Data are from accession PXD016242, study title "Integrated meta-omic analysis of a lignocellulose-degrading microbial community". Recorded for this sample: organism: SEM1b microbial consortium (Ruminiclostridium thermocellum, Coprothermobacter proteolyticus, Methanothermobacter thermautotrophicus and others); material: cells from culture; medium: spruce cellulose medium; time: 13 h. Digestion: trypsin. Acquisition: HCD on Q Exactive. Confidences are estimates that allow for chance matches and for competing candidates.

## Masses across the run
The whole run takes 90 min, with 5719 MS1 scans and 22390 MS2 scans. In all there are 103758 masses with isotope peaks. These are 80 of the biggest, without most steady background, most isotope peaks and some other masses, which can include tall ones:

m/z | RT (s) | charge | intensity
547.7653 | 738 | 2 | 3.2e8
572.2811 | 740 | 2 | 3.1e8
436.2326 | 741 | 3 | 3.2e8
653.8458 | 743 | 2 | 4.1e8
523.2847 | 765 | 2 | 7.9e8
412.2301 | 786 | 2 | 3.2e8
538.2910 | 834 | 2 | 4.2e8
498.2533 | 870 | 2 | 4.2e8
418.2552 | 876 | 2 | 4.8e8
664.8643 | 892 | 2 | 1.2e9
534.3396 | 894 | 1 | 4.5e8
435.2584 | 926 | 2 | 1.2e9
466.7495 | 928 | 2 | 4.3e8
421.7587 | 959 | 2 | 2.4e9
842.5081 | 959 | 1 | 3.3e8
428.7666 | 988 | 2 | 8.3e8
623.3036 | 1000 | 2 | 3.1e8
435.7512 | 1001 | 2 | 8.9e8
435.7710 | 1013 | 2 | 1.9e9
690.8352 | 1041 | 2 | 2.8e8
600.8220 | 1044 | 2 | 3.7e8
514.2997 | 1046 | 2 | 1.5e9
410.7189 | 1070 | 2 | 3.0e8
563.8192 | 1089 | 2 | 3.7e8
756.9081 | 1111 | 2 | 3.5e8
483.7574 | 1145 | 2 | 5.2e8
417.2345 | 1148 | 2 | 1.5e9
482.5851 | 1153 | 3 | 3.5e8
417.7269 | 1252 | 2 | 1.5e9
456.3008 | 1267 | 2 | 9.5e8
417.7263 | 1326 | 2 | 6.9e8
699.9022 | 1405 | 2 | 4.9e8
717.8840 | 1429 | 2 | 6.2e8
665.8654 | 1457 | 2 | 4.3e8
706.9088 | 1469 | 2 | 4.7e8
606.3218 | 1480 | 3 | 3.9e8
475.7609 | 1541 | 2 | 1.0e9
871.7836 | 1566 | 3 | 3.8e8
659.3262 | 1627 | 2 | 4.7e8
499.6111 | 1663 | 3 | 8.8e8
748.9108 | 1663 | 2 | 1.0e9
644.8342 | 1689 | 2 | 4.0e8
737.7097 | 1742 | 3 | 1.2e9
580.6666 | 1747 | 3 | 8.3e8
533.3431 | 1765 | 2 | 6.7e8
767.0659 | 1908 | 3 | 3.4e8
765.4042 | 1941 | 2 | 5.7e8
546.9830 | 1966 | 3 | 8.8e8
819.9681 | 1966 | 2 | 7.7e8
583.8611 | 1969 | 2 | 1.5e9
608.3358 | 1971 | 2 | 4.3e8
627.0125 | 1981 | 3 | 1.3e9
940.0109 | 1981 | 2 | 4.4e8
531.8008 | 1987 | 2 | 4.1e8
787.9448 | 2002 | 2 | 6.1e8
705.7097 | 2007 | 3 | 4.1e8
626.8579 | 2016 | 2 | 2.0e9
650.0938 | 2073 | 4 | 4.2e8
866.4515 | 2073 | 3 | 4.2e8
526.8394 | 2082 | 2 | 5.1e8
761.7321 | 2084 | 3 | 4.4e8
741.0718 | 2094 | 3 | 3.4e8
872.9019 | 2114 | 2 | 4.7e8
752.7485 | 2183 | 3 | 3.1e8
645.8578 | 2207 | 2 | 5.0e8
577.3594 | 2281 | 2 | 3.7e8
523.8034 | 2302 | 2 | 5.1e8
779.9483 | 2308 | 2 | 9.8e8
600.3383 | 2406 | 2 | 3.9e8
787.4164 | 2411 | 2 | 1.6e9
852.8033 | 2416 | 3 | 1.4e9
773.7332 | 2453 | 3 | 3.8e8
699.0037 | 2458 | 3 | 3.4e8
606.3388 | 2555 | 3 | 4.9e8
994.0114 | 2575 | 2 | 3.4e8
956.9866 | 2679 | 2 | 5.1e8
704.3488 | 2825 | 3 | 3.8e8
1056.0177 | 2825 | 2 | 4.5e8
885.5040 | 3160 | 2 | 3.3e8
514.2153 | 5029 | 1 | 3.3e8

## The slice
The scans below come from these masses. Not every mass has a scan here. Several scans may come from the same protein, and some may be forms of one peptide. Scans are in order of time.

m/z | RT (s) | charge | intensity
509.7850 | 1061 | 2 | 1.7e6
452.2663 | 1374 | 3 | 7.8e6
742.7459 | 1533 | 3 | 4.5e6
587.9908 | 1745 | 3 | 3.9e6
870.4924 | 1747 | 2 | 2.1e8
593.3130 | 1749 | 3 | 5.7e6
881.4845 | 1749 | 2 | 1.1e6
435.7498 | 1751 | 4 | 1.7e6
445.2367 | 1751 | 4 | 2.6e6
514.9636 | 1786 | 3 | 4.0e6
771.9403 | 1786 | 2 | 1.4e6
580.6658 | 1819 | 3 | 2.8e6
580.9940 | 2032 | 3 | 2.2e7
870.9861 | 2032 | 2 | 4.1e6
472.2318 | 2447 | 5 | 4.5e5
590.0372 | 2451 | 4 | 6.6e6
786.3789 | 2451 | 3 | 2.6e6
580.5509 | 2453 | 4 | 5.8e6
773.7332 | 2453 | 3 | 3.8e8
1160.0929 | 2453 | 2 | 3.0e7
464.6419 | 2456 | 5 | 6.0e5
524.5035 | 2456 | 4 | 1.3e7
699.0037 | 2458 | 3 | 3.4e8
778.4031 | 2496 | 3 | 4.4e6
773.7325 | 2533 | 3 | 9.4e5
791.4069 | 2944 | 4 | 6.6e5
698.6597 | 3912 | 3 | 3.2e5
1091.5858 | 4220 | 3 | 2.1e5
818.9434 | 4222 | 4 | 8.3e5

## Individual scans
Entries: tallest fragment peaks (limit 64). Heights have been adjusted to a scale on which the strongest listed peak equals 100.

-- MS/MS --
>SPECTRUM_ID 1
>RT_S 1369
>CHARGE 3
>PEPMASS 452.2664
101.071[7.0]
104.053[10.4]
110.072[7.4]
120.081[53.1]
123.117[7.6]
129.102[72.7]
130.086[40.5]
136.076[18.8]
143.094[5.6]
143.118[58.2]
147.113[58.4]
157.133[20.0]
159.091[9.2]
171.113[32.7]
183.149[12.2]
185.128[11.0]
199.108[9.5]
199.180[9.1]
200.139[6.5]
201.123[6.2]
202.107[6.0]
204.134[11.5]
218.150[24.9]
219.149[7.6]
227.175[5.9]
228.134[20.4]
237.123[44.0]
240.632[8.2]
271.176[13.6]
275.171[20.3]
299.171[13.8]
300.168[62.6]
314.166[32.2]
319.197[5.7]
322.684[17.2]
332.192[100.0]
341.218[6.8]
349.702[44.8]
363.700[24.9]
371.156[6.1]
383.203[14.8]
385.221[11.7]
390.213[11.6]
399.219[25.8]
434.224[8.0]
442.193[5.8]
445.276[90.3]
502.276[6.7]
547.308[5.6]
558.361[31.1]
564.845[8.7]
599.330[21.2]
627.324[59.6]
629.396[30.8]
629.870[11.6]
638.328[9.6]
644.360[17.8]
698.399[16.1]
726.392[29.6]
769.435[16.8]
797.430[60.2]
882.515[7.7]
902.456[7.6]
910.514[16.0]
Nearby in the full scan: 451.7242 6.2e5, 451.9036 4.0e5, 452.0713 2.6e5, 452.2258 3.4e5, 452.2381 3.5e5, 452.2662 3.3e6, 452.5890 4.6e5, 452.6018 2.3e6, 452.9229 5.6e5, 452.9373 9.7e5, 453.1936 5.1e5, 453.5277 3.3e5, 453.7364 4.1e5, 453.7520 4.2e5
Rank 1: PERPFVAILGGAK (0.99)
Source protein: Phosphoglycerate kinase (pgk, A3DBQ0, Acetivibrio thermocellus)
Peak annotations: F immonium 120.081; y1-18 129.102; y1-17 130.086; int VA-28 143.118; y1 147.113; int AI-28 157.133; int VA 171.113; int AI 185.128; a2 199.108; int IL-28 199.180; y2-18 200.139; y2-17 201.123; y2 218.150; int IL 227.175; int LGG 228.134; b4^2 240.632; y3 275.171; int LGGA 299.171; b5^2 314.166; y4 332.192; int ILGG 341.218; b6^2 363.700; b3 383.203; b7-18^2 390.213; b7^2 399.219; y5 445.276; y6 558.361; y11^2 564.845; a5 599.330; b5 627.324; y7 629.396; a6 698.399; b6 726.392; a7 769.435; b7 797.430; a8 882.515; b8 910.514

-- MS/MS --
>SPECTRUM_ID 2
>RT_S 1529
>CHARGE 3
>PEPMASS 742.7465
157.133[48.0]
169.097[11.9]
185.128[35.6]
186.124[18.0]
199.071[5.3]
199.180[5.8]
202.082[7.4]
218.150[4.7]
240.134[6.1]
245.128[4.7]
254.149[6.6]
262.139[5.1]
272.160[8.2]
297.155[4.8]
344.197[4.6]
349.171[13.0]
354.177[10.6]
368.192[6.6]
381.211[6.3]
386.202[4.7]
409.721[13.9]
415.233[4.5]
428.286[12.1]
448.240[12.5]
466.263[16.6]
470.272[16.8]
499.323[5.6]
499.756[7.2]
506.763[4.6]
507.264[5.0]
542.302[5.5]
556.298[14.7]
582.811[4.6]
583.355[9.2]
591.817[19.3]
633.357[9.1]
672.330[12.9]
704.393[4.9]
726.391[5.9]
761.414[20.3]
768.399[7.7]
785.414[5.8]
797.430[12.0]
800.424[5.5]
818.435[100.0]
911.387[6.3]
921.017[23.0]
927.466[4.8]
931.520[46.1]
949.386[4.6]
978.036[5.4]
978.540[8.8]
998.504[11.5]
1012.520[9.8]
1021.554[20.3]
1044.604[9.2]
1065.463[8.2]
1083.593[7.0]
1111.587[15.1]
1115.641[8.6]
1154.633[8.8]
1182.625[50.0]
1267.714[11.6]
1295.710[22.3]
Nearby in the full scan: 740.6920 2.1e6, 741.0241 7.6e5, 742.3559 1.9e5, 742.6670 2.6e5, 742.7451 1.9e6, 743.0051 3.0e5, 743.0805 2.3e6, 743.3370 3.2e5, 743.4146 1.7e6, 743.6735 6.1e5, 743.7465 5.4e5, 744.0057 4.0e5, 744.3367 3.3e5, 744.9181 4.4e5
Rank 1: ALSNPERPFVAILGGAK[Carbamidomethyl]VSDK (0.90)
Source protein: Phosphoglycerate kinase (pgk, A3DBQ0, Acetivibrio thermocellus)
Peak annotations: a2 157.133; b2 185.128; int SN 202.082; int PF 245.128; b3-18 254.149; y2 262.139; b3 272.160; int PFV 344.197; y3 349.171; b4-18 368.192; y7^2 381.211; b4 386.202; y8^2 409.721; int PFVA 415.233; y4 448.240; y9^2 466.263; b9^2 506.763; b9^2 M+1 507.264; b10^2 556.298; b11-18^2 582.811; b11^2 591.817; y5 633.357; y6 704.393; int PERPFV 726.391; y7 761.414; b7 768.399; y8-18 800.424; y8 818.435; y17^2 921.017; y9 931.520; y18^2 978.036; y18^2 M+1 978.540; b9 1012.520; y19^2 1021.554; y10 1044.604; a10 1083.593; b10 1111.587; y11 1115.641; a11 1154.633; b11 1182.625; a12 1267.714; b12 1295.710

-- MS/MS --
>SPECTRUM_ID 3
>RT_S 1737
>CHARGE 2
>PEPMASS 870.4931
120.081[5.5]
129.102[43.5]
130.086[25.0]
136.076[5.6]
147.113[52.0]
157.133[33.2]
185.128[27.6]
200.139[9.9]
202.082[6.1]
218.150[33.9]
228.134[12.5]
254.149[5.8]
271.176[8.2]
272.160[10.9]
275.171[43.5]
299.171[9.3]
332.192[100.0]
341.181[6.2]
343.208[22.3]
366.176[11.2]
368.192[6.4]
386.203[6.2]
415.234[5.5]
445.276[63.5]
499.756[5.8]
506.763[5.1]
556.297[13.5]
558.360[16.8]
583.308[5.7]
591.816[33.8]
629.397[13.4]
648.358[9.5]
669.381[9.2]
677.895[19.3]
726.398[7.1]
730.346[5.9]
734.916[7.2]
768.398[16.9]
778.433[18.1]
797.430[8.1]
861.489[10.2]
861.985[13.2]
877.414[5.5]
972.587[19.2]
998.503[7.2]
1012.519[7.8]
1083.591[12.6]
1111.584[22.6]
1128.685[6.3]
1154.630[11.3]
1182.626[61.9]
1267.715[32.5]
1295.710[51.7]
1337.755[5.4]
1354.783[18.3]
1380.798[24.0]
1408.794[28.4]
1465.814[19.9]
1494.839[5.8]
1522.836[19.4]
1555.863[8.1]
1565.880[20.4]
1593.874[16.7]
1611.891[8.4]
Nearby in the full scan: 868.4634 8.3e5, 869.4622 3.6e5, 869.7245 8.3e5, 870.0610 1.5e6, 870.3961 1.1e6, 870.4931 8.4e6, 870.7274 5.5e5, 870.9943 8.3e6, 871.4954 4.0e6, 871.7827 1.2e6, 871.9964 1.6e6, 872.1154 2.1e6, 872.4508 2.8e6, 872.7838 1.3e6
Relative to scan 1, the neutral mass is about 385.19 Da heavier. The peaks in common include that scan's y1, y2, y3, y4, y5, y6 and y7. Moved by the same mass, divided by the ion's charge: that scan's b3 to 768.398 (b7 here), b5 to 1012.519 (b9 here), b5^2 to 506.763 (b9^2 here), b6 to 1111.584 (b10 here), b6^2 to 556.297 (b10^2 here).
Rank 1: ALSNPERPFVAILGGAK (0.99)
Source protein: Phosphoglycerate kinase (pgk, A3DBQ0, Acetivibrio thermocellus)
Peak annotations: F immonium 120.081; y1-18 129.102; y1-17 130.086; y1 147.113; a2 157.133; b2 185.128; y2-18 200.139; int SN 202.082; y2 218.150; int LGG 228.134; b3-18 254.149; b3 272.160; y3 275.171; int LGGA 299.171; y4 332.192; b4-18 368.192; b4 386.203; int PFVA 415.234; y5 445.276; b9^2 506.763; b10^2 556.297; y6 558.360; b11-17^2 583.308; b11^2 591.816; y7 629.397; b12^2 648.358; y13-17^2 669.381; y13^2 677.895; y14-17^2 726.398; y14^2 734.916; b7 768.398; y15^2 778.433; parent-18^2 861.489; parent-17^2 861.985; y10 972.587; b9 1012.519; a10 1083.591; b10 1111.584; y11 1128.685; a11 1154.630; b11 1182.626; a12 1267.715; b12 1295.710; y13-17 1337.755; y13 1354.783; a13 1380.798; b13 1408.794; b14 1465.814; a15 1494.839; b15 1522.836; y15 1555.863; a16 1565.880; b16 1593.874

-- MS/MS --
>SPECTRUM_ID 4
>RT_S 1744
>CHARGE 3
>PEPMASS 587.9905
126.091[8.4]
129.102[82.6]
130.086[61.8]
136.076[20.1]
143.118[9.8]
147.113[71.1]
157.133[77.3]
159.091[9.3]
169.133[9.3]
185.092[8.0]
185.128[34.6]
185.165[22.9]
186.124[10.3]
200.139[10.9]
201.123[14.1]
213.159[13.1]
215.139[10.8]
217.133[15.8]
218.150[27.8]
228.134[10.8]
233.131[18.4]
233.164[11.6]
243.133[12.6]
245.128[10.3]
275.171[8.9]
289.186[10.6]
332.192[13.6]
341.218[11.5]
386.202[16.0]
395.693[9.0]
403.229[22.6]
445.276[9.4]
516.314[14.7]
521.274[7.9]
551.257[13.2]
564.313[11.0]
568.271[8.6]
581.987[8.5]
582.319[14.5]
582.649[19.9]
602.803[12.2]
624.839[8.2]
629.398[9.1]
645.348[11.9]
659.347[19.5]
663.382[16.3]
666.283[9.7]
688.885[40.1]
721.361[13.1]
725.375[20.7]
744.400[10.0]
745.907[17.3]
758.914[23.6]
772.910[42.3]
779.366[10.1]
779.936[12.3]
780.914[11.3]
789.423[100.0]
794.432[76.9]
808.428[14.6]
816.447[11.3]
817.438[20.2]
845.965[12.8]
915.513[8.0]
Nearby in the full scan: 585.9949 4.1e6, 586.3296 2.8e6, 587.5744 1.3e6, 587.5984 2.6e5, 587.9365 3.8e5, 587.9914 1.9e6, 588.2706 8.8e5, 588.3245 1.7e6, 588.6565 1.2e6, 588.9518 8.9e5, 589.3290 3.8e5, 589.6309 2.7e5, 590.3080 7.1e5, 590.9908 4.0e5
Relative to scan 3, this peptide measures about 21.98 Da heavier. The peaks in common include that scan's b2, b4, y1, y2, y3, y4, y5 and y7. Shifted by that mass, divided by the ion's charge: that scan's b11^2 to 602.803, b12^2 to 659.347, y13^2 to 688.885, y14^2 to 745.907, y15^2 to 789.423.
Rank 1: ALSNPERPFVAILGGAK with a sodium ion in place of a proton (+21.982 Da); the site is not settled (0.90)
Source protein: Phosphoglycerate kinase (pgk, A3DBQ0, Acetivibrio thermocellus)
Peak annotations: y1-18 129.102; y1-17 130.086; y1 147.113; a2 157.133; b2 185.128; y2-18 200.139; y2-17 201.123; int PF-28 217.133; y2 218.150; int LGG 228.134; int PF 245.128; y3 275.171; y4 332.192; int ILGG 341.218; b4 386.202; b7^2 395.693; y5 445.276; y16^3 564.313; parent-18^3 581.987; parent-17^3 582.319; parent-17^3 M+1 582.649; b11^2 602.803; y7 629.398; b12^2 659.347; y13^2 688.885; b14^2 744.400; y14^2 745.907; b15^2 772.910; y15-17^2 780.914; y15^2 789.423; b16^2 808.428; y16^2 845.965

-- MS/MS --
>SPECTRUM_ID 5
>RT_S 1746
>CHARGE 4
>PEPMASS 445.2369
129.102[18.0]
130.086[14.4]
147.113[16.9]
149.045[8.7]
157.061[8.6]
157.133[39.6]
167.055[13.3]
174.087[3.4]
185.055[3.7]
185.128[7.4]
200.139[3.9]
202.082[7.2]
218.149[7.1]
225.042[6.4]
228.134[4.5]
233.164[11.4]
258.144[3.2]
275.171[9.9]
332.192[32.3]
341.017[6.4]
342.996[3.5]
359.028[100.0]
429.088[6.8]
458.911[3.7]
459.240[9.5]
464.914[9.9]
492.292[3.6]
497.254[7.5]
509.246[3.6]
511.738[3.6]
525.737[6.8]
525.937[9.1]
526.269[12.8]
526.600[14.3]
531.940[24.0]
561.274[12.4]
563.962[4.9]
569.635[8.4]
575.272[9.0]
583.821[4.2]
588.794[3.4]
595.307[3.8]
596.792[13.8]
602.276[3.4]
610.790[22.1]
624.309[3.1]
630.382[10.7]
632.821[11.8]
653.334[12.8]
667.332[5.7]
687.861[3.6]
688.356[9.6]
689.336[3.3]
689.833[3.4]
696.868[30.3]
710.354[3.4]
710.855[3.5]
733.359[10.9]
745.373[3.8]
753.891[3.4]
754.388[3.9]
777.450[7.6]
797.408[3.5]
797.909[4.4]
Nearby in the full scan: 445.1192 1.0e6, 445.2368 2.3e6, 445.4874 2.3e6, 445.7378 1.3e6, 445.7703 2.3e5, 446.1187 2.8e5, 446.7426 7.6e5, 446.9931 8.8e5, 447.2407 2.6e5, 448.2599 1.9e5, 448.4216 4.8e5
Against scan 3, the neutral mass is about 37.95 Da heavier. Recurring here: scan 3's b2, y1, y2, y3 and y4. Moved by the same mass, divided by the ion's charge: that scan's b9^2 to 525.737, b10^2 to 575.272, b11^2 to 610.790, b12^2 to 667.332, y13^2 to 696.868.
Rank 1: ALSNPERPFVAILGGAK with a calcium ion in place of two protons (+37.947 Da); the site is not settled (0.90)
Source protein: Phosphoglycerate kinase (pgk, A3DBQ0, Acetivibrio thermocellus)
Peak annotations: y1-18 129.102; y1-17 130.086; y1 147.113; a2 157.133; int SN-28 174.087; b2 185.128; y2-18 200.139; int SN 202.082; y2 218.149; int LGG 228.134; y3-17 258.144; y3 275.171; y4 332.192; y13^3 464.914; b9^2 525.737; y15^3 531.940; y16^3 569.635; b10^2 575.272; b11-17^2 602.276; b11^2 610.790; b12^2 667.332; y13-18^2 687.861; y13-17^2 688.356; y13^2 696.868; y14-17^2 745.373; y14^2 753.891; y14^2 M+1 754.388; y15^2 797.408; y15^2 M+1 797.909

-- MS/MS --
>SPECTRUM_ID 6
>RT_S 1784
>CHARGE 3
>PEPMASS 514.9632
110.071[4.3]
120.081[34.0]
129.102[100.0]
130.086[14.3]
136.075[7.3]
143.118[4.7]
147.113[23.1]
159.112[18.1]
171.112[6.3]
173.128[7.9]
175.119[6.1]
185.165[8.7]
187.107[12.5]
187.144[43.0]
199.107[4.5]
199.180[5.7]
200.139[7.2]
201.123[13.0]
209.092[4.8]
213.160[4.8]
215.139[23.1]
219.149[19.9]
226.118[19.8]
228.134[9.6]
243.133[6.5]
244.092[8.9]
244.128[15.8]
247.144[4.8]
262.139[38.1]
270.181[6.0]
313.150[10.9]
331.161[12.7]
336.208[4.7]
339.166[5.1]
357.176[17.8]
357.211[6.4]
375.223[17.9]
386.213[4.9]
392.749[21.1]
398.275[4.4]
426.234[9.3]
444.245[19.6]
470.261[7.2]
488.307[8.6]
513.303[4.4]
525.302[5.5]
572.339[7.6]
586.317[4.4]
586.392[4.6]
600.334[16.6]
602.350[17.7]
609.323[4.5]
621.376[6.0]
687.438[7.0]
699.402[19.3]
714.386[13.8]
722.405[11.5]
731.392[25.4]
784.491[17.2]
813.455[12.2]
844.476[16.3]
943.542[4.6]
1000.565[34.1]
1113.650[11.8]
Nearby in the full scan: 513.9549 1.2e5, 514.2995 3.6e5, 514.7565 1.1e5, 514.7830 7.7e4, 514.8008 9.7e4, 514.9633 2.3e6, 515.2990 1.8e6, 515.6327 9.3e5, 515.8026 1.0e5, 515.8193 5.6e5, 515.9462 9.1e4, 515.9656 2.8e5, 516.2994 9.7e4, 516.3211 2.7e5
Rank 1: VSDKIGVIENLIDK (0.99)
Source protein: Phosphoglycerate kinase (pgk, A3DBQ0, Acetivibrio thermocellus)
Peak annotations: y1-18 129.102; y1-17 130.086; y1 147.113; a2 159.112; b2 187.107; y2-18 244.128; y2 262.139; int IGV 270.181; int SDK-18 313.150; int SDK 331.161; int IEN-18 339.166; int IEN 357.176; y3-18 357.211; y3 375.223; int KIGV 398.275; int SDKI 444.245; int IENL 470.261; y4 488.307; b5-18 525.302; a6 572.339; b6 600.334; y5 602.350; y11^2 621.376; b7 699.402; y13^2 722.405; y6 731.392; y7 844.476; y8 943.542; y9 1000.565; y10 1113.650

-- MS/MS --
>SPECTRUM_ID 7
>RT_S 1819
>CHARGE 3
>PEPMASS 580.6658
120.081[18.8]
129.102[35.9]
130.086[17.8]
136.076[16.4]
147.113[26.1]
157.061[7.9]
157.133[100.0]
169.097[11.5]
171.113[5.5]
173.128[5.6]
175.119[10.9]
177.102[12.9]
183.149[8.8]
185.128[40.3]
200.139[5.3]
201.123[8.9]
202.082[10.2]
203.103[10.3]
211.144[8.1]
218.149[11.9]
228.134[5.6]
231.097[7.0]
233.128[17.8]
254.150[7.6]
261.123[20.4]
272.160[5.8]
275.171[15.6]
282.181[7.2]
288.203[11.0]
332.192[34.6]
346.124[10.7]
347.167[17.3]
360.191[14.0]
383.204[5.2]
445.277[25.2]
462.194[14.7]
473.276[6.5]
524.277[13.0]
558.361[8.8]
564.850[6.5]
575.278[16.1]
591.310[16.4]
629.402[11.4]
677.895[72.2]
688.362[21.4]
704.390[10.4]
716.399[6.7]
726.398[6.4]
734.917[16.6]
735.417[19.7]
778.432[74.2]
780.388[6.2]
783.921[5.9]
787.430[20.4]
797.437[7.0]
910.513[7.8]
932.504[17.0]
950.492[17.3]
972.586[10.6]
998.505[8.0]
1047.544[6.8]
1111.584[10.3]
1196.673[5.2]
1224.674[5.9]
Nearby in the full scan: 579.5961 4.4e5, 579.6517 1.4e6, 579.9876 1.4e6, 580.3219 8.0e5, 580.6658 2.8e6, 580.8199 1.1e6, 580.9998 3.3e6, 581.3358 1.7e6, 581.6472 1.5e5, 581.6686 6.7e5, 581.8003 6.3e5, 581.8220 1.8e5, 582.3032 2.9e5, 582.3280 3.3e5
The same neutral mass as scan 3, at another charge. The peaks in common include that scan's y4, y5, y6, y7, y10, y13^2, y14^2 and y15^2.
Rank 1: ALSNPERPFVAILGGAK (0.99)
Source protein: Phosphoglycerate kinase (pgk, A3DBQ0, Acetivibrio thermocellus)
Peak annotations: F immonium 120.081; y1-18 129.102; y1-17 130.086; y1 147.113; a2 157.133; int VA 171.113; b2 185.128; y2-18 200.139; y2-17 201.123; int SN 202.082; y2 218.149; int LGG 228.134; b3-18 254.150; b3 272.160; y3 275.171; y4 332.192; int PER 383.204; y5 445.277; y6 558.361; y11^2 564.850; y7 629.402; y13^2 677.895; y14-17^2 726.398; y14^2 734.917; y14^2 M+1 735.417; y15^2 778.432; b16^2 797.437; y10 972.586; b10 1111.584

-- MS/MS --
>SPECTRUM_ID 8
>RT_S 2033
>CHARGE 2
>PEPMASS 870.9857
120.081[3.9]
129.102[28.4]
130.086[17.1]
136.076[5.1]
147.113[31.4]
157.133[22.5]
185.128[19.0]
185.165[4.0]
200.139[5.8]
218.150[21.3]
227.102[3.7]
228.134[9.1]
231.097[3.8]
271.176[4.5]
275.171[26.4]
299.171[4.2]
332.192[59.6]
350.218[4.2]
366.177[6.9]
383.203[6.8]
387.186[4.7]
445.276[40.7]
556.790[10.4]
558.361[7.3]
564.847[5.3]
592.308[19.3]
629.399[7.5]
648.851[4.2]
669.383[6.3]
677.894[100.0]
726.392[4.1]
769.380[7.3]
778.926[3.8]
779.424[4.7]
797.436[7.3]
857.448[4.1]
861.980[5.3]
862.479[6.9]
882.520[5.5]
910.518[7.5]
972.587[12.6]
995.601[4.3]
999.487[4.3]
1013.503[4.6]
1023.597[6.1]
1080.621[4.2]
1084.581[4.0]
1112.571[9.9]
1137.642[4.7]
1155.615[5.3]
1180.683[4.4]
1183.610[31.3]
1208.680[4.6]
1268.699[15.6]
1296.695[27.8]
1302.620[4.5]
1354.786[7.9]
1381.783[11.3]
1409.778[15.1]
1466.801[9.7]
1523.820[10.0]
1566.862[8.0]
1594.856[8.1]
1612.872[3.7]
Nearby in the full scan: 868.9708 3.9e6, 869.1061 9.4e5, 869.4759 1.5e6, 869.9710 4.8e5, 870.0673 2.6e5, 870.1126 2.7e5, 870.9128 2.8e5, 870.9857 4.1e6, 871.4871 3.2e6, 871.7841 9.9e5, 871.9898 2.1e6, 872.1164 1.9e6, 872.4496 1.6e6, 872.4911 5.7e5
Against scan 7, this peptide measures about 0.98 Da heavier. Recurring here: that scan's y3, y4, y5, y6, y7, y10, y11^2 and y13^2. Moved by the same mass, divided by the ion's charge: scan 7's b10 to 1112.571, y15^2 to 778.926.
Rank 1: ALSN[Deamidated]PERPFVAILGGAK (0.95)
Source protein: Phosphoglycerate kinase (pgk, A3DBQ0, Acetivibrio thermocellus)
Peak annotations: F immonium 120.081; y1-18 129.102; y1-17 130.086; y1 147.113; a2 157.133; b2 185.128; y2-18 200.139; y2 218.150; int PE 227.102; int LGG 228.134; y3 275.171; int LGGA 299.171; y4 332.192; int PER 383.203; b4 387.186; y5 445.276; b10^2 556.790; y6 558.361; y11^2 564.847; b11^2 592.308; y7 629.399; b12^2 648.851; y13-17^2 669.383; y13^2 677.894; int PERPFV 726.392; b7 769.380; y15^2 778.926; y15^2 M+1 779.424; parent-18^2 861.980; parent-17^2 862.479; y10 972.587; b9 1013.503; a10 1084.581; b10 1112.571; a11 1155.615; b11 1183.610; a12 1268.699; b12 1296.695; y13 1354.786; a13 1381.783; b13 1409.778; b14 1466.801; b15 1523.820; a16 1566.862; b16 1594.856

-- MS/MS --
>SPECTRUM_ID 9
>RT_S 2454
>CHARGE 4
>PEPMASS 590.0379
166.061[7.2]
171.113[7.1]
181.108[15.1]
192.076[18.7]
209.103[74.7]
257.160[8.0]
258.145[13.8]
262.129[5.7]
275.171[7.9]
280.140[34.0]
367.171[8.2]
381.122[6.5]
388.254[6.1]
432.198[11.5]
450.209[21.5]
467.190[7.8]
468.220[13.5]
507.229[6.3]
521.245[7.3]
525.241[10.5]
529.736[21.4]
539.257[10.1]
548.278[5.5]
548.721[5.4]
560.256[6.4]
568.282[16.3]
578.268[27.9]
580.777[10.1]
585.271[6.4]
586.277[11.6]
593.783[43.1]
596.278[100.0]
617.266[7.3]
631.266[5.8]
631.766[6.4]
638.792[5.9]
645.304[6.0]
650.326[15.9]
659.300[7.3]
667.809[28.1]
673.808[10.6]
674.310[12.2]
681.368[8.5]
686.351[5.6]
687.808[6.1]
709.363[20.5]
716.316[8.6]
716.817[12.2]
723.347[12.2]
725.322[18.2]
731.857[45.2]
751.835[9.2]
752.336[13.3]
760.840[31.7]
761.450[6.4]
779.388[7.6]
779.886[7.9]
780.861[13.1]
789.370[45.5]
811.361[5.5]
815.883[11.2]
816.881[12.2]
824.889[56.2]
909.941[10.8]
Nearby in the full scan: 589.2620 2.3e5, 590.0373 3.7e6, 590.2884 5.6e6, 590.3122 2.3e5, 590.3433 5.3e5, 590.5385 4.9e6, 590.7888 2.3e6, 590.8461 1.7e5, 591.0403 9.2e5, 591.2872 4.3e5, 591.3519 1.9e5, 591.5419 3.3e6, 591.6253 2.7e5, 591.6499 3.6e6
Rank 1: AHASTAGLADYLPAVC[Carbamidomethyl]GYLIQK plus a calcium ion in place of two protons (+37.947 Da), site not determined (0.90)
Source protein: Phosphoglycerate kinase (pgk, A3DBQ0, Acetivibrio thermocellus)
Peak annotations: int GL 171.113; a2 181.108; b2 209.103; y2-18 257.160; y2-17 258.145; b3-18 262.129; y2 275.171; b3 280.140; b4 367.171; int C[Carbamidomethyl]GY 381.122; y3 388.254; b5-18 450.209; b10^2 467.190; b5 468.220; b6-18 521.245; b6 539.257; b11^2 548.721; a7 568.282; b7-18 578.268; b7 596.278; a8 681.368; b8 709.363; y13-17^2 780.861; y13^2 789.370; y14-18^2 815.883; y14^2 824.889; y16^2 909.941

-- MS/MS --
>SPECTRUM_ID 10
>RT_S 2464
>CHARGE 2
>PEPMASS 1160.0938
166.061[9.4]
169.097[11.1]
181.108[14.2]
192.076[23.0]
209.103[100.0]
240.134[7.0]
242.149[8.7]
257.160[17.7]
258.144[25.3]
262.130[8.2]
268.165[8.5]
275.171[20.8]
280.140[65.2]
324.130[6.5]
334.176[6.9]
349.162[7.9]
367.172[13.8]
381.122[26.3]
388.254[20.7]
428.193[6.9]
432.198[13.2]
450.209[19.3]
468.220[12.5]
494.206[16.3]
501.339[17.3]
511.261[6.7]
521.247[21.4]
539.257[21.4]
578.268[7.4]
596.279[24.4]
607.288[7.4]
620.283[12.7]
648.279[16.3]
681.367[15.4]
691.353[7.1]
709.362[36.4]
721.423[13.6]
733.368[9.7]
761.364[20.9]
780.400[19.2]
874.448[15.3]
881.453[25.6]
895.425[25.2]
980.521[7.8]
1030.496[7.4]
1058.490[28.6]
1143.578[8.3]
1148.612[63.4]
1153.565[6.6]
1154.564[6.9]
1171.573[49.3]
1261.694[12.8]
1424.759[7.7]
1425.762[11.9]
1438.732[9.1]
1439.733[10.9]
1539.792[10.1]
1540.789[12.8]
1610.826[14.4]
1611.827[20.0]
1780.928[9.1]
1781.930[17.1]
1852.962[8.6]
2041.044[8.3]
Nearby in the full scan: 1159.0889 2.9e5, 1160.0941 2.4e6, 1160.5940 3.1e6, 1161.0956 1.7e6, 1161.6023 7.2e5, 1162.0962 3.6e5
Against scan 9, the neutral mass is about 37.95 Da lighter. The peaks in common include scan 9's b3, b4, b5, b6, b7, b8, y2 and y3.
Rank 1: AHASTAGLADYLPAVC[Carbamidomethyl]GYLIQK (0.99)
Source protein: Phosphoglycerate kinase (pgk, A3DBQ0, Acetivibrio thermocellus)
Peak annotations: int PA 169.097; a2 181.108; b2 209.103; int IQ 242.149; y2-18 257.160; y2-17 258.144; b3-18 262.130; int PAV 268.165; y2 275.171; b3 280.140; int GYL 334.176; b4-18 349.162; b4 367.172; int C[Carbamidomethyl]GY 381.122; y3 388.254; int PAVC[Carbamidomethyl] 428.193; b5-18 450.209; b5 468.220; int C[Carbamidomethyl]GYL 494.206; y4 501.339; a6 511.261; b6-18 521.247; b6 539.257; b7-18 578.268; b7 596.279; int PAVC[Carbamidomethyl]GY 648.279; a8 681.367; b8-18 691.353; b8 709.362; y6 721.423; b9 780.400; y7 881.453; b10 895.425; y8 980.521; a11 1030.496; b11 1058.490; a12 1143.578; y10 1148.612; b12-18 1153.565; b12-18 M+1 1154.564; b12 1171.573; y11 1261.694; y12 1424.759; y12 M+1 1425.762; b15 1438.732; b15 M+1 1439.733; y13 1539.792; y13 M+1 1540.789; y14 1610.826; y14 M+1 1611.827; y16 1780.928; y16 M+1 1781.930

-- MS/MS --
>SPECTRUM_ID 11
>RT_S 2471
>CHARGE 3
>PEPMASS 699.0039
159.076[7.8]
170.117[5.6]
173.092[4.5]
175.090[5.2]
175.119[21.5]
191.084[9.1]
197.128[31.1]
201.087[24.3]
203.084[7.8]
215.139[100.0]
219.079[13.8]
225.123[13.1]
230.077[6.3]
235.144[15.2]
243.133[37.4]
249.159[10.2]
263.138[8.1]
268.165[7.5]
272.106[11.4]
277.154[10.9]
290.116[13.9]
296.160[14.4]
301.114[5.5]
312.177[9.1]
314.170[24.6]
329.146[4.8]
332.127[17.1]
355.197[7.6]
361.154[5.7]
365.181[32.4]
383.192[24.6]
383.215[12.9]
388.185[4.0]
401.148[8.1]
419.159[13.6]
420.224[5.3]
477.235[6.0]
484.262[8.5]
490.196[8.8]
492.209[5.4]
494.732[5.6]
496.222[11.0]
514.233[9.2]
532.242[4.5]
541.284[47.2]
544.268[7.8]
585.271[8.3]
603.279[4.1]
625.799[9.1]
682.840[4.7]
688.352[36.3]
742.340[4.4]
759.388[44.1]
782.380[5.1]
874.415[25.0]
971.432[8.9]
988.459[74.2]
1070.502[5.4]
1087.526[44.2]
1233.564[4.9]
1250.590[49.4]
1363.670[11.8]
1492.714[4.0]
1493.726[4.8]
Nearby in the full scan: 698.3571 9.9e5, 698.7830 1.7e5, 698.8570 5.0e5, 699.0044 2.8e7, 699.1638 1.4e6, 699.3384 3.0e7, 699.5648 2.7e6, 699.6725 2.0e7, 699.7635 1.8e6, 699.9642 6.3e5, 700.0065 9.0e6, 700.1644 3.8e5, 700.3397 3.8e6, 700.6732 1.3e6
Rank 1: ELASMAEIYVNDAFGTAHR (0.99)
Source protein: Phosphoglycerate kinase (pgk, A3DBQ0, Acetivibrio thermocellus)
Peak annotations: int AS 159.076; int TA 173.092; int MA-28 175.090; y1 175.119; int SM-28 191.084; int AE 201.087; int MA 203.084; a2 215.139; int SM 219.079; b2-18 225.123; int ND 230.077; int YV-28 235.144; b2 243.133; int IY-28 249.159; int YV 263.138; int ASM-18 272.106; int IY 277.154; int ASM 290.116; b3-18 296.160; int NDA 301.114; y2 312.177; b3 314.170; int VND 329.146; int MAE 332.127; int ASMA 361.154; b4-18 383.192; y3 383.215; int SMAE 419.159; int AEIY 477.235; y4 484.262; int YVND 492.209; y9^2 494.732; b5-18 514.233; b5 532.242; y5 541.284; y10^2 544.268; b6-18 585.271; b6 603.279; y11^2 625.799; y6 688.352; y7 759.388; y14^2 782.380; y8 874.415; y9-17 971.432; y9 988.459; y10-17 1070.502; y10 1087.526; y11-17 1233.564; y11 1250.590; y12 1363.670; y13 1492.714; y13 M+1 1493.726

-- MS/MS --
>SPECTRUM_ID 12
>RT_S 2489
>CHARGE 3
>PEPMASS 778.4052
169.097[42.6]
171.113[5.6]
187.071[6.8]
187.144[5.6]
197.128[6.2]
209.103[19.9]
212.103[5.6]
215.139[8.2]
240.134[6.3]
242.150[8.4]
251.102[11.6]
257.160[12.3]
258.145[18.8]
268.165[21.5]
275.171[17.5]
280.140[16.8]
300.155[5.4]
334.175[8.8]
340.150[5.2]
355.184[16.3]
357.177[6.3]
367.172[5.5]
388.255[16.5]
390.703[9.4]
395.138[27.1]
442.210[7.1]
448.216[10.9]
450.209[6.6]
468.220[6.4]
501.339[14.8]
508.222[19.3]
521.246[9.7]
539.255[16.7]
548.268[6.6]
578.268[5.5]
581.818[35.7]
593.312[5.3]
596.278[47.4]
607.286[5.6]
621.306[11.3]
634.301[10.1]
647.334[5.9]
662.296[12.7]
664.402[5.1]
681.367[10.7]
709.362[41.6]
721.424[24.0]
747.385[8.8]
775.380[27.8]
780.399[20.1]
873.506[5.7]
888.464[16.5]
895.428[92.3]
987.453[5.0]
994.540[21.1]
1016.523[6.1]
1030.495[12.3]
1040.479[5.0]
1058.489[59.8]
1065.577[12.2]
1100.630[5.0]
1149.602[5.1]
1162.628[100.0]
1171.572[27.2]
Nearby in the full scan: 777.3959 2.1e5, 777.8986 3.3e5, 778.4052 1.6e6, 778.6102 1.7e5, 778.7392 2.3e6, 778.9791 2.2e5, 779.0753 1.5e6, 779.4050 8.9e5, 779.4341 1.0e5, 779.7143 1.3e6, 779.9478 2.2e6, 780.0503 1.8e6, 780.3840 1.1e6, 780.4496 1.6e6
Against scan 10, the neutral mass is about 14.02 Da heavier. Shared peaks include scan 10's b9, b10, b11, b12, y2, y3, y4 and y6. Shifted by that mass: that scan's y8 to 994.540, y10 to 1162.628.
Rank 1: AHASTAGLADYLPAVC[Propionamide]GYLIQK (0.75)
Source protein: Phosphoglycerate kinase (pgk, A3DBQ0, Acetivibrio thermocellus), if the peptide is right
Peak annotations: int PA 169.097; int GL 171.113; int AD 187.071; b2 209.103; int IQ 242.150; y2-18 257.160; y2-17 258.145; int PAV 268.165; y2 275.171; b3 280.140; int LAD 300.155; int GYL 334.175; b8^2 355.184; int GLAD 357.177; b4 367.172; y3 388.255; b9^2 390.703; int C[Propionamide]GY 395.138; int PAVC[Propionamide] 442.210; b10^2 448.216; b5-18 450.209; b5 468.220; y4 501.339; int C[Propionamide]GYL 508.222; b6-18 521.246; b6 539.255; b7-18 578.268; y10^2 581.818; b7 596.278; int PAVC[Propionamide]GY 662.296; y5 664.402; a8 681.367; b8 709.362; y6 721.424; b9 780.399; b10 895.428; y8 994.540; a11 1030.495; b11-18 1040.479; b11 1058.489; y9 1065.577; y10 1162.628; b12 1171.572

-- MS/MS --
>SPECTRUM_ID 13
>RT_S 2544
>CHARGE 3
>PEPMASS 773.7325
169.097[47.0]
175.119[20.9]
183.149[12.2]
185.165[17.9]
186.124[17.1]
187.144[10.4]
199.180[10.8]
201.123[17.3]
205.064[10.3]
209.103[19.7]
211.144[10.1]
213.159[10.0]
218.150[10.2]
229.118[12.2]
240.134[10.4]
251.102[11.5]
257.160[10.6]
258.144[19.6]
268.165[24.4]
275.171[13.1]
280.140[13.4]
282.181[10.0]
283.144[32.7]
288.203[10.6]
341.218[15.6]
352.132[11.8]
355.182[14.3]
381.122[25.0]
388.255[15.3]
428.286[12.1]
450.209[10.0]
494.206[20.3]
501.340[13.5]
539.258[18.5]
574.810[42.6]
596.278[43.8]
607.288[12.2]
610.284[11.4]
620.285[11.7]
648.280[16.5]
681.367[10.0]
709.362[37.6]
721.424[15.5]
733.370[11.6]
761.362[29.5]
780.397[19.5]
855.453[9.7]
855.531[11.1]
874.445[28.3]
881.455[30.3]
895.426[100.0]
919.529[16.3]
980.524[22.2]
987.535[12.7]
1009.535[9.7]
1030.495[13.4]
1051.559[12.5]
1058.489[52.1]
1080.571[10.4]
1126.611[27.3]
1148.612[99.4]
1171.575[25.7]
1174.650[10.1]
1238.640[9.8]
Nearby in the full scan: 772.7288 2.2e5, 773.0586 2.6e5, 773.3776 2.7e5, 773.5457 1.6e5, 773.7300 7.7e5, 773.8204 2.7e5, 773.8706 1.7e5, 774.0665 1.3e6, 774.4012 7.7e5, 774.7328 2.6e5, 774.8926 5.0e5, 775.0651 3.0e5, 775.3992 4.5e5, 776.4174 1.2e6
The same neutral mass as scan 10, in a different charge state. Shared peaks include scan 10's b12, y2, y3, y4, y6, y7, y8 and y10.
Rank 1: AHASTAGLADYLPAVC[Carbamidomethyl]GYLIQK (0.99)
Source protein: Phosphoglycerate kinase (pgk, A3DBQ0, Acetivibrio thermocellus)
Peak annotations: int PA 169.097; int LP-28 183.149; b2 209.103; int LP 211.144; y2-18 257.160; y2-17 258.144; int PAV 268.165; y2 275.171; b3 280.140; int LPA 282.181; b8^2 355.182; int C[Carbamidomethyl]GY 381.122; y3 388.255; b5-18 450.209; int C[Carbamidomethyl]GYL 494.206; y4 501.340; b6 539.258; y10^2 574.810; b7 596.278; int PAVC[Carbamidomethyl]GY 648.280; a8 681.367; b8 709.362; y6 721.424; b9 780.397; y7 881.455; b10 895.426; y8 980.524; a11 1030.495; y9 1051.559; b11 1058.489; y10 1148.612; b12 1171.575

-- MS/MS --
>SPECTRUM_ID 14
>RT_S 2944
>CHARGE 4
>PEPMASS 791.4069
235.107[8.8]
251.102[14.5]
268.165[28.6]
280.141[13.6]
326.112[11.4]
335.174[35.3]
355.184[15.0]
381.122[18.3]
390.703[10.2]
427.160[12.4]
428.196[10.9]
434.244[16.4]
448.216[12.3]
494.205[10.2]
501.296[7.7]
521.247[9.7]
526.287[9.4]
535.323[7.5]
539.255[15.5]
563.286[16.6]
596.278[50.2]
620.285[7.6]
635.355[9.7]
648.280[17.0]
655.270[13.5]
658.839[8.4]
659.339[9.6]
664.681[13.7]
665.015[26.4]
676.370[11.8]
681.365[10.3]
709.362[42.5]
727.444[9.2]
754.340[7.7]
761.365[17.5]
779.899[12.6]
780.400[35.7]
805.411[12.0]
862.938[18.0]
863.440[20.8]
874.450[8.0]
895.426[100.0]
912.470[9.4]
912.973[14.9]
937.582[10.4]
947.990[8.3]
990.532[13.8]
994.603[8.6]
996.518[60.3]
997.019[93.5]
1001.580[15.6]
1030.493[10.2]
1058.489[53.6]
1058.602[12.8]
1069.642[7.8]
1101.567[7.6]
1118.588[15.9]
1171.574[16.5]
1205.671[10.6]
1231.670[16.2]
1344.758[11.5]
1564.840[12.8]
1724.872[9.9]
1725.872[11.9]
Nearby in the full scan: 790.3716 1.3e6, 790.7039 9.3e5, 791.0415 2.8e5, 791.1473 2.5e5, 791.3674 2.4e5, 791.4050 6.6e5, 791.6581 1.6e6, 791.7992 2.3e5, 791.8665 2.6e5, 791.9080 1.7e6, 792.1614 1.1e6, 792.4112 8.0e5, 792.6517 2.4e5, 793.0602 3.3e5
Against scan 13, the neutral mass is about 843.42 Da heavier. Recurring here: that scan's b6, b7, b8, b8^2, b9, b10, b11 and b12. Shifted by that mass: scan 13's y2 to 1118.588 (y9 here), y3 to 1231.670 (y10 here), y4 to 1344.758 (y11 here), y6 to 1564.840 (y13 here), y7 to 1724.872 (y14 here).
Rank 1: AHASTAGLADYLPAVC[Carbamidomethyl]GYLIQK[Carbamidomethyl]EIEVMGK (0.90)
Source protein: Phosphoglycerate kinase (pgk, A3DBQ0, Acetivibrio thermocellus)
Peak annotations: int PAV 268.165; b3 280.141; y3 335.174; b8^2 355.184; int C[Carbamidomethyl]GY 381.122; b9^2 390.703; int PAVC[Carbamidomethyl] 428.196; y4 434.244; b10^2 448.216; int C[Carbamidomethyl]GYL 494.205; b6-18 521.247; b6 539.255; y5 563.286; b7 596.278; int PAVC[Carbamidomethyl]GY 648.280; y6-17 659.339; y17^3 664.681; y17^3 M+1 665.015; y6 676.370; a8 681.365; b8 709.362; b9 780.400; y7 805.411; y14^2 862.938; y14^2 M+1 863.440; b10 895.426; y15^2 912.470; y15^2 M+1 912.973; y16^2 947.990; y8 990.532; y17^2 996.518; y17^2 M+1 997.019; a11 1030.493; b11 1058.489; y9-17 1101.567; y9 1118.588; b12 1171.574; y10 1231.670; y11 1344.758; y13 1564.840; y14 1724.872; y14 M+1 1725.872

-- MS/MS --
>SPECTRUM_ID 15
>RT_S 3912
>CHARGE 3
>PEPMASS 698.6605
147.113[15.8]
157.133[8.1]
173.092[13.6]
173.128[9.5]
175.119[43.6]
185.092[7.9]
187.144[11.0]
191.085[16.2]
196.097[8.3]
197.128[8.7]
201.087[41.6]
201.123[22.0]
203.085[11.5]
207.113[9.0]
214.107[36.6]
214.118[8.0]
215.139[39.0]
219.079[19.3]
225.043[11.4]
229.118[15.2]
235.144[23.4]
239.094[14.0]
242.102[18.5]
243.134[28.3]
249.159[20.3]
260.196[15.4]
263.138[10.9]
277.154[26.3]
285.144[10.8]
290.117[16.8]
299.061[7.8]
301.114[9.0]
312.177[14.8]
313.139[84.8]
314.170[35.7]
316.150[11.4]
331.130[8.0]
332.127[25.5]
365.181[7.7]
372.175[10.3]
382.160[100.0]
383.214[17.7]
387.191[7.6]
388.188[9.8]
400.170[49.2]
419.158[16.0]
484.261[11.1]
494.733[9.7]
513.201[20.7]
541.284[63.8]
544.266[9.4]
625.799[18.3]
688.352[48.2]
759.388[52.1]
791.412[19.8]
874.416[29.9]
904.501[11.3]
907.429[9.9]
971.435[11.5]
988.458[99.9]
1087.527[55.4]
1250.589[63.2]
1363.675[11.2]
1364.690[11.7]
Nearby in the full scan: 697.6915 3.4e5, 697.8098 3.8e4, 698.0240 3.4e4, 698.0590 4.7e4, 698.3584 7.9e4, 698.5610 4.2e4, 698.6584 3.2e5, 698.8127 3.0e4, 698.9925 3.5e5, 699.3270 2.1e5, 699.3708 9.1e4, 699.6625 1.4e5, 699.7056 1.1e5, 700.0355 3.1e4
Rank 1: no confident match

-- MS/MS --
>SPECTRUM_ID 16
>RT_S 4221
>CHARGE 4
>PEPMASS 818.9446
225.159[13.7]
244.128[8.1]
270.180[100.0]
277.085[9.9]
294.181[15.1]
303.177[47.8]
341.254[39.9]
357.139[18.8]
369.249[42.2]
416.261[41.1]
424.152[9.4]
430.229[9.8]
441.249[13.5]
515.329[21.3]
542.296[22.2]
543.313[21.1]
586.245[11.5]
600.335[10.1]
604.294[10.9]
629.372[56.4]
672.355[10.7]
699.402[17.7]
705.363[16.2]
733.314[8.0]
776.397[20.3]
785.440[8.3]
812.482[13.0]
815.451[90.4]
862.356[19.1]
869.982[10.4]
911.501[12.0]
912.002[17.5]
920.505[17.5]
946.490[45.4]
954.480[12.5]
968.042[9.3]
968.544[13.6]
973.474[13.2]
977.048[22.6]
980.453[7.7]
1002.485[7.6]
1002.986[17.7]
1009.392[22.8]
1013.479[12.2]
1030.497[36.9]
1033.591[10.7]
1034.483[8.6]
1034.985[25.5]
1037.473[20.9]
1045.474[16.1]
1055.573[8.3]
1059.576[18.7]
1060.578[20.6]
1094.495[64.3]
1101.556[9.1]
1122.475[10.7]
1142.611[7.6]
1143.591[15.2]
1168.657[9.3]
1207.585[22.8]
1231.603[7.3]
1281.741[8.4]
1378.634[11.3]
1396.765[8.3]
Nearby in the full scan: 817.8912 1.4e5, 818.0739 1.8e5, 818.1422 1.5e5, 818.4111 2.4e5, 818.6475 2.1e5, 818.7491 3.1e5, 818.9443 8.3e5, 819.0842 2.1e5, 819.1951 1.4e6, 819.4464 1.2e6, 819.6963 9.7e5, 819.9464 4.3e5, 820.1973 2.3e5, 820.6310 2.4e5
Rank 1: VSDKIGVIENLIDKVDTLIIGGGM[Oxidation]AYTFFK (0.99)
Source protein: Phosphoglycerate kinase (pgk, A3DBQ0, Acetivibrio thermocellus)
Peak annotations: int IGV 270.180; y2 294.181; b4 430.229; y3 441.249; y4 542.296; b5 543.313; b6 600.335; y11^2 604.294; b7 699.402; y5 705.363; y6 776.397; b8 812.482; b16^2 869.982; b17-18^2 911.501; b17-18^2 M+1 912.002; b17^2 920.505; b18-18^2 968.042; b18-18^2 M+1 968.544; y9-64 973.474; b18^2 977.048; y8 980.453; y10-64 1030.497; b19^2 1033.591; y9 1037.473; b10 1055.573; y10 1094.495; b11 1168.657; y11 1207.585; b12 1281.741; b13 1396.765

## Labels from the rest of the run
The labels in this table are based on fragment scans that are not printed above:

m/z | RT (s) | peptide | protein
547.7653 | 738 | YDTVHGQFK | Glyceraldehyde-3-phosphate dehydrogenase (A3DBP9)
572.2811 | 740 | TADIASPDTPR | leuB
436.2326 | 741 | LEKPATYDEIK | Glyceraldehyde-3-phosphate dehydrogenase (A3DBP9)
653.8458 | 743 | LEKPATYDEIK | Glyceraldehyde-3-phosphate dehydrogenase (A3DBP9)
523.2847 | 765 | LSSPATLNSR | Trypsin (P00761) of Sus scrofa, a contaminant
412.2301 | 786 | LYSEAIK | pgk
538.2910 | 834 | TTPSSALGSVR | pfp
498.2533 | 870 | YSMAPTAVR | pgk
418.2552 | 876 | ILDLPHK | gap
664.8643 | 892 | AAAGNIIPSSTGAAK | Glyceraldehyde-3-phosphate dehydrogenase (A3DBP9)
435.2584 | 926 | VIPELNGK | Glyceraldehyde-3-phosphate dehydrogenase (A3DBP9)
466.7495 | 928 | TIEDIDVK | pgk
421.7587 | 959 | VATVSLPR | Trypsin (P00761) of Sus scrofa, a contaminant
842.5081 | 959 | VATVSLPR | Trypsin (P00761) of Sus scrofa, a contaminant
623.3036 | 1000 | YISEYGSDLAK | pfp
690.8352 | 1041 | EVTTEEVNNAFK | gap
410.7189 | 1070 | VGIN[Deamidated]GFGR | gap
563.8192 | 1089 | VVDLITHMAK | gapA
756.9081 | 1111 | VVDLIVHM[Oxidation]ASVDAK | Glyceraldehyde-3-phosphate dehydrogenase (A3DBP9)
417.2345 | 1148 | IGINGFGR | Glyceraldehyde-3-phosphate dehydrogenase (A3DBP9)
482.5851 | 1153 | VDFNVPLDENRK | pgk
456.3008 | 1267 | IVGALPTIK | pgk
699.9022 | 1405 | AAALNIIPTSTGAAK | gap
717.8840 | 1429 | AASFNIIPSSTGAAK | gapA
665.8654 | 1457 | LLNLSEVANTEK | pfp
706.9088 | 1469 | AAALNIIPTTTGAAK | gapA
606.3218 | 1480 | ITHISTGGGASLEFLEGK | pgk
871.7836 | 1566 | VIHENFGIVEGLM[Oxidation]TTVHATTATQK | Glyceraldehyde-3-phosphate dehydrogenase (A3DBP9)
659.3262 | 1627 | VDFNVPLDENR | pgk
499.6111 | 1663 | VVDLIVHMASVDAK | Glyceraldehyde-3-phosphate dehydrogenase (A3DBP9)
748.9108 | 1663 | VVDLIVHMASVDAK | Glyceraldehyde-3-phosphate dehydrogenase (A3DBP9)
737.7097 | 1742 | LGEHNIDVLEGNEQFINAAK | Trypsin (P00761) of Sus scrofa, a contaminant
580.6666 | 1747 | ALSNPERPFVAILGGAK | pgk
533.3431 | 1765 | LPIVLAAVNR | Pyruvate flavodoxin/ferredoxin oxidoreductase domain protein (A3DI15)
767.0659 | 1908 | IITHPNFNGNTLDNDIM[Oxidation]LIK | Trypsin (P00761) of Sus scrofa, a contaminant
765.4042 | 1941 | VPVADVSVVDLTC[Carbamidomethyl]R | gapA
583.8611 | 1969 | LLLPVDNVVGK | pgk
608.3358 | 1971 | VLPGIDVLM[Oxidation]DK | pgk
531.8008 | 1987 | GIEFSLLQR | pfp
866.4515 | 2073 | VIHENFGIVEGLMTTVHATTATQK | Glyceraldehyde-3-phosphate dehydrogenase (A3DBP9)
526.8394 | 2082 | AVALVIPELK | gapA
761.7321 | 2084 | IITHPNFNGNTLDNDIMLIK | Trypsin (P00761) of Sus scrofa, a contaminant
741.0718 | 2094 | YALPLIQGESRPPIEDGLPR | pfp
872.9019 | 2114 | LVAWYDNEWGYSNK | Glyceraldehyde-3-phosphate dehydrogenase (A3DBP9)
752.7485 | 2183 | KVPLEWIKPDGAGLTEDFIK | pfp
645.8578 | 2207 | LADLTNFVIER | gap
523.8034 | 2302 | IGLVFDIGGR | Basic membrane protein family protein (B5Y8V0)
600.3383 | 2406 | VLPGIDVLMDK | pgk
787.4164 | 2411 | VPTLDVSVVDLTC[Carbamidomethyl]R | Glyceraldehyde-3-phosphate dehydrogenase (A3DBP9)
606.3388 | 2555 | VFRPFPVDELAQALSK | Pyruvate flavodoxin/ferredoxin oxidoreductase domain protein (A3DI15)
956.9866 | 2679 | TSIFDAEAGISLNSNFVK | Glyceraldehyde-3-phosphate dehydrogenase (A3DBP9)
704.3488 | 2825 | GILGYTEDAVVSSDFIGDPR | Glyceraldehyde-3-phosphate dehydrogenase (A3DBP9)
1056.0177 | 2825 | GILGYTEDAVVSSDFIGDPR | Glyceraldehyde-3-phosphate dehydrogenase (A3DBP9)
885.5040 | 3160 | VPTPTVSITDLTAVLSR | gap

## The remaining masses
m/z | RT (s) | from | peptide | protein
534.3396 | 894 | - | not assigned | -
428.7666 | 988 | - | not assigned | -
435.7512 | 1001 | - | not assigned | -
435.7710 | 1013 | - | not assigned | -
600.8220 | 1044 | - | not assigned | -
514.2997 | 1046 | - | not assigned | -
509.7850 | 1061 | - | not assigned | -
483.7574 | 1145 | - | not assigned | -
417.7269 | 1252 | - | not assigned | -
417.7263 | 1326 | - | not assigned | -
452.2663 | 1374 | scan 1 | PERPFVAILGGAK | pgk
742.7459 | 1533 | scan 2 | ALSNPERPFVAILGGAK[Carbamidomethyl]VSDK | pgk
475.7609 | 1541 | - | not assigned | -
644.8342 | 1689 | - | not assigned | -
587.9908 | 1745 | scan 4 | ALSNPERPFVAILGGAK plus a sodium ion in place of a proton (+21.982 Da), site not determined | pgk
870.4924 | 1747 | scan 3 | ALSNPERPFVAILGGAK | pgk
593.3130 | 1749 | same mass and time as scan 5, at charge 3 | ALSNPERPFVAILGGAK with a calcium ion in place of two protons (+37.947 Da) (unlocalised) | pgk
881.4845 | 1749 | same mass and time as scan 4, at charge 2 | ALSNPERPFVAILGGAK, carrying a sodium ion in place of a proton (+21.982 Da) at an undetermined site | pgk
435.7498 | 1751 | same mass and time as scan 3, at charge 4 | ALSNPERPFVAILGGAK | pgk
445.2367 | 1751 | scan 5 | ALSNPERPFVAILGGAK with a calcium ion in place of two protons (+37.947 Da) (unlocalised) | pgk
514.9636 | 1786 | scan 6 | VSDKIGVIENLIDK | pgk
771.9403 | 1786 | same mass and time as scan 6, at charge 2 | VSDKIGVIENLIDK | pgk
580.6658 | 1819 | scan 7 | ALSNPERPFVAILGGAK | pgk
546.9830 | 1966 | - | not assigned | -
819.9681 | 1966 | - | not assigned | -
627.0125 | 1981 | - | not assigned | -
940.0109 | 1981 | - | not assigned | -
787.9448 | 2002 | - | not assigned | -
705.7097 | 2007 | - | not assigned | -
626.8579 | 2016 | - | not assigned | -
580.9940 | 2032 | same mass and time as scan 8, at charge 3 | ALSN[Deamidated]PERPFVAILGGAK | pgk
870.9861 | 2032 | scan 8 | ALSN[Deamidated]PERPFVAILGGAK | pgk
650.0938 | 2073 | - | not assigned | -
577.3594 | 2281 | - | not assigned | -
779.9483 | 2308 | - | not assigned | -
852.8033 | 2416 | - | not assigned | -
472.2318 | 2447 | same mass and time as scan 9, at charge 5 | AHASTAGLADYLPAVC[Carbamidomethyl]GYLIQK with a calcium ion in place of two protons (+37.947 Da) (unlocalised) | pgk
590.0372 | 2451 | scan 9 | AHASTAGLADYLPAVC[Carbamidomethyl]GYLIQK + a calcium ion in place of two protons (+37.947 Da) (site open) | pgk
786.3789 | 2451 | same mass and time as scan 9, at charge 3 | AHASTAGLADYLPAVC[Carbamidomethyl]GYLIQK plus a calcium ion in place of two protons (+37.947 Da), site not determined | pgk
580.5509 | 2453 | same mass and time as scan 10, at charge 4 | AHASTAGLADYLPAVC[Carbamidomethyl]GYLIQK | pgk
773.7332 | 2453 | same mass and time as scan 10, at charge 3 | AHASTAGLADYLPAVC[Carbamidomethyl]GYLIQK | pgk
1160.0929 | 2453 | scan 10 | AHASTAGLADYLPAVC[Carbamidomethyl]GYLIQK | pgk
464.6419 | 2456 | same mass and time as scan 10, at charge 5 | AHASTAGLADYLPAVC[Carbamidomethyl]GYLIQK | pgk
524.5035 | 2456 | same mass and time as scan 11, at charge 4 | ELASMAEIYVNDAFGTAHR | pgk
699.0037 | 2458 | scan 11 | ELASMAEIYVNDAFGTAHR | pgk
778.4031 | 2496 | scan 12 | AHASTAGLADYLPAVC[Propionamide]GYLIQK (uncertain) | pgk, if the peptide is right
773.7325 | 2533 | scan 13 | AHASTAGLADYLPAVC[Carbamidomethyl]GYLIQK | pgk
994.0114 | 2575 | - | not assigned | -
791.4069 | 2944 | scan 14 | AHASTAGLADYLPAVC[Carbamidomethyl]GYLIQK[Carbamidomethyl]EIEVMGK | pgk
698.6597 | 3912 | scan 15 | not assigned | -
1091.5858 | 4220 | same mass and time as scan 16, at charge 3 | VSDKIGVIENLIDKVDTLIIGGGM[Oxidation]AYTFFK | pgk
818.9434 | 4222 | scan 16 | VSDKIGVIENLIDKVDTLIIGGGM[Oxidation]AYTFFK | pgk
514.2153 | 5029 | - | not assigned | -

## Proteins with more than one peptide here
- Scans 1, 2, 3, 4, 5, 6, 7, 8, 9, 10, 11, 13, 14 and 16: 8 peptides of Phosphoglycerate kinase (pgk, A3DBQ0, Acetivibrio thermocellus). These scans cover residues 137-231 of its 397 residues. Scan 12 may belong here too.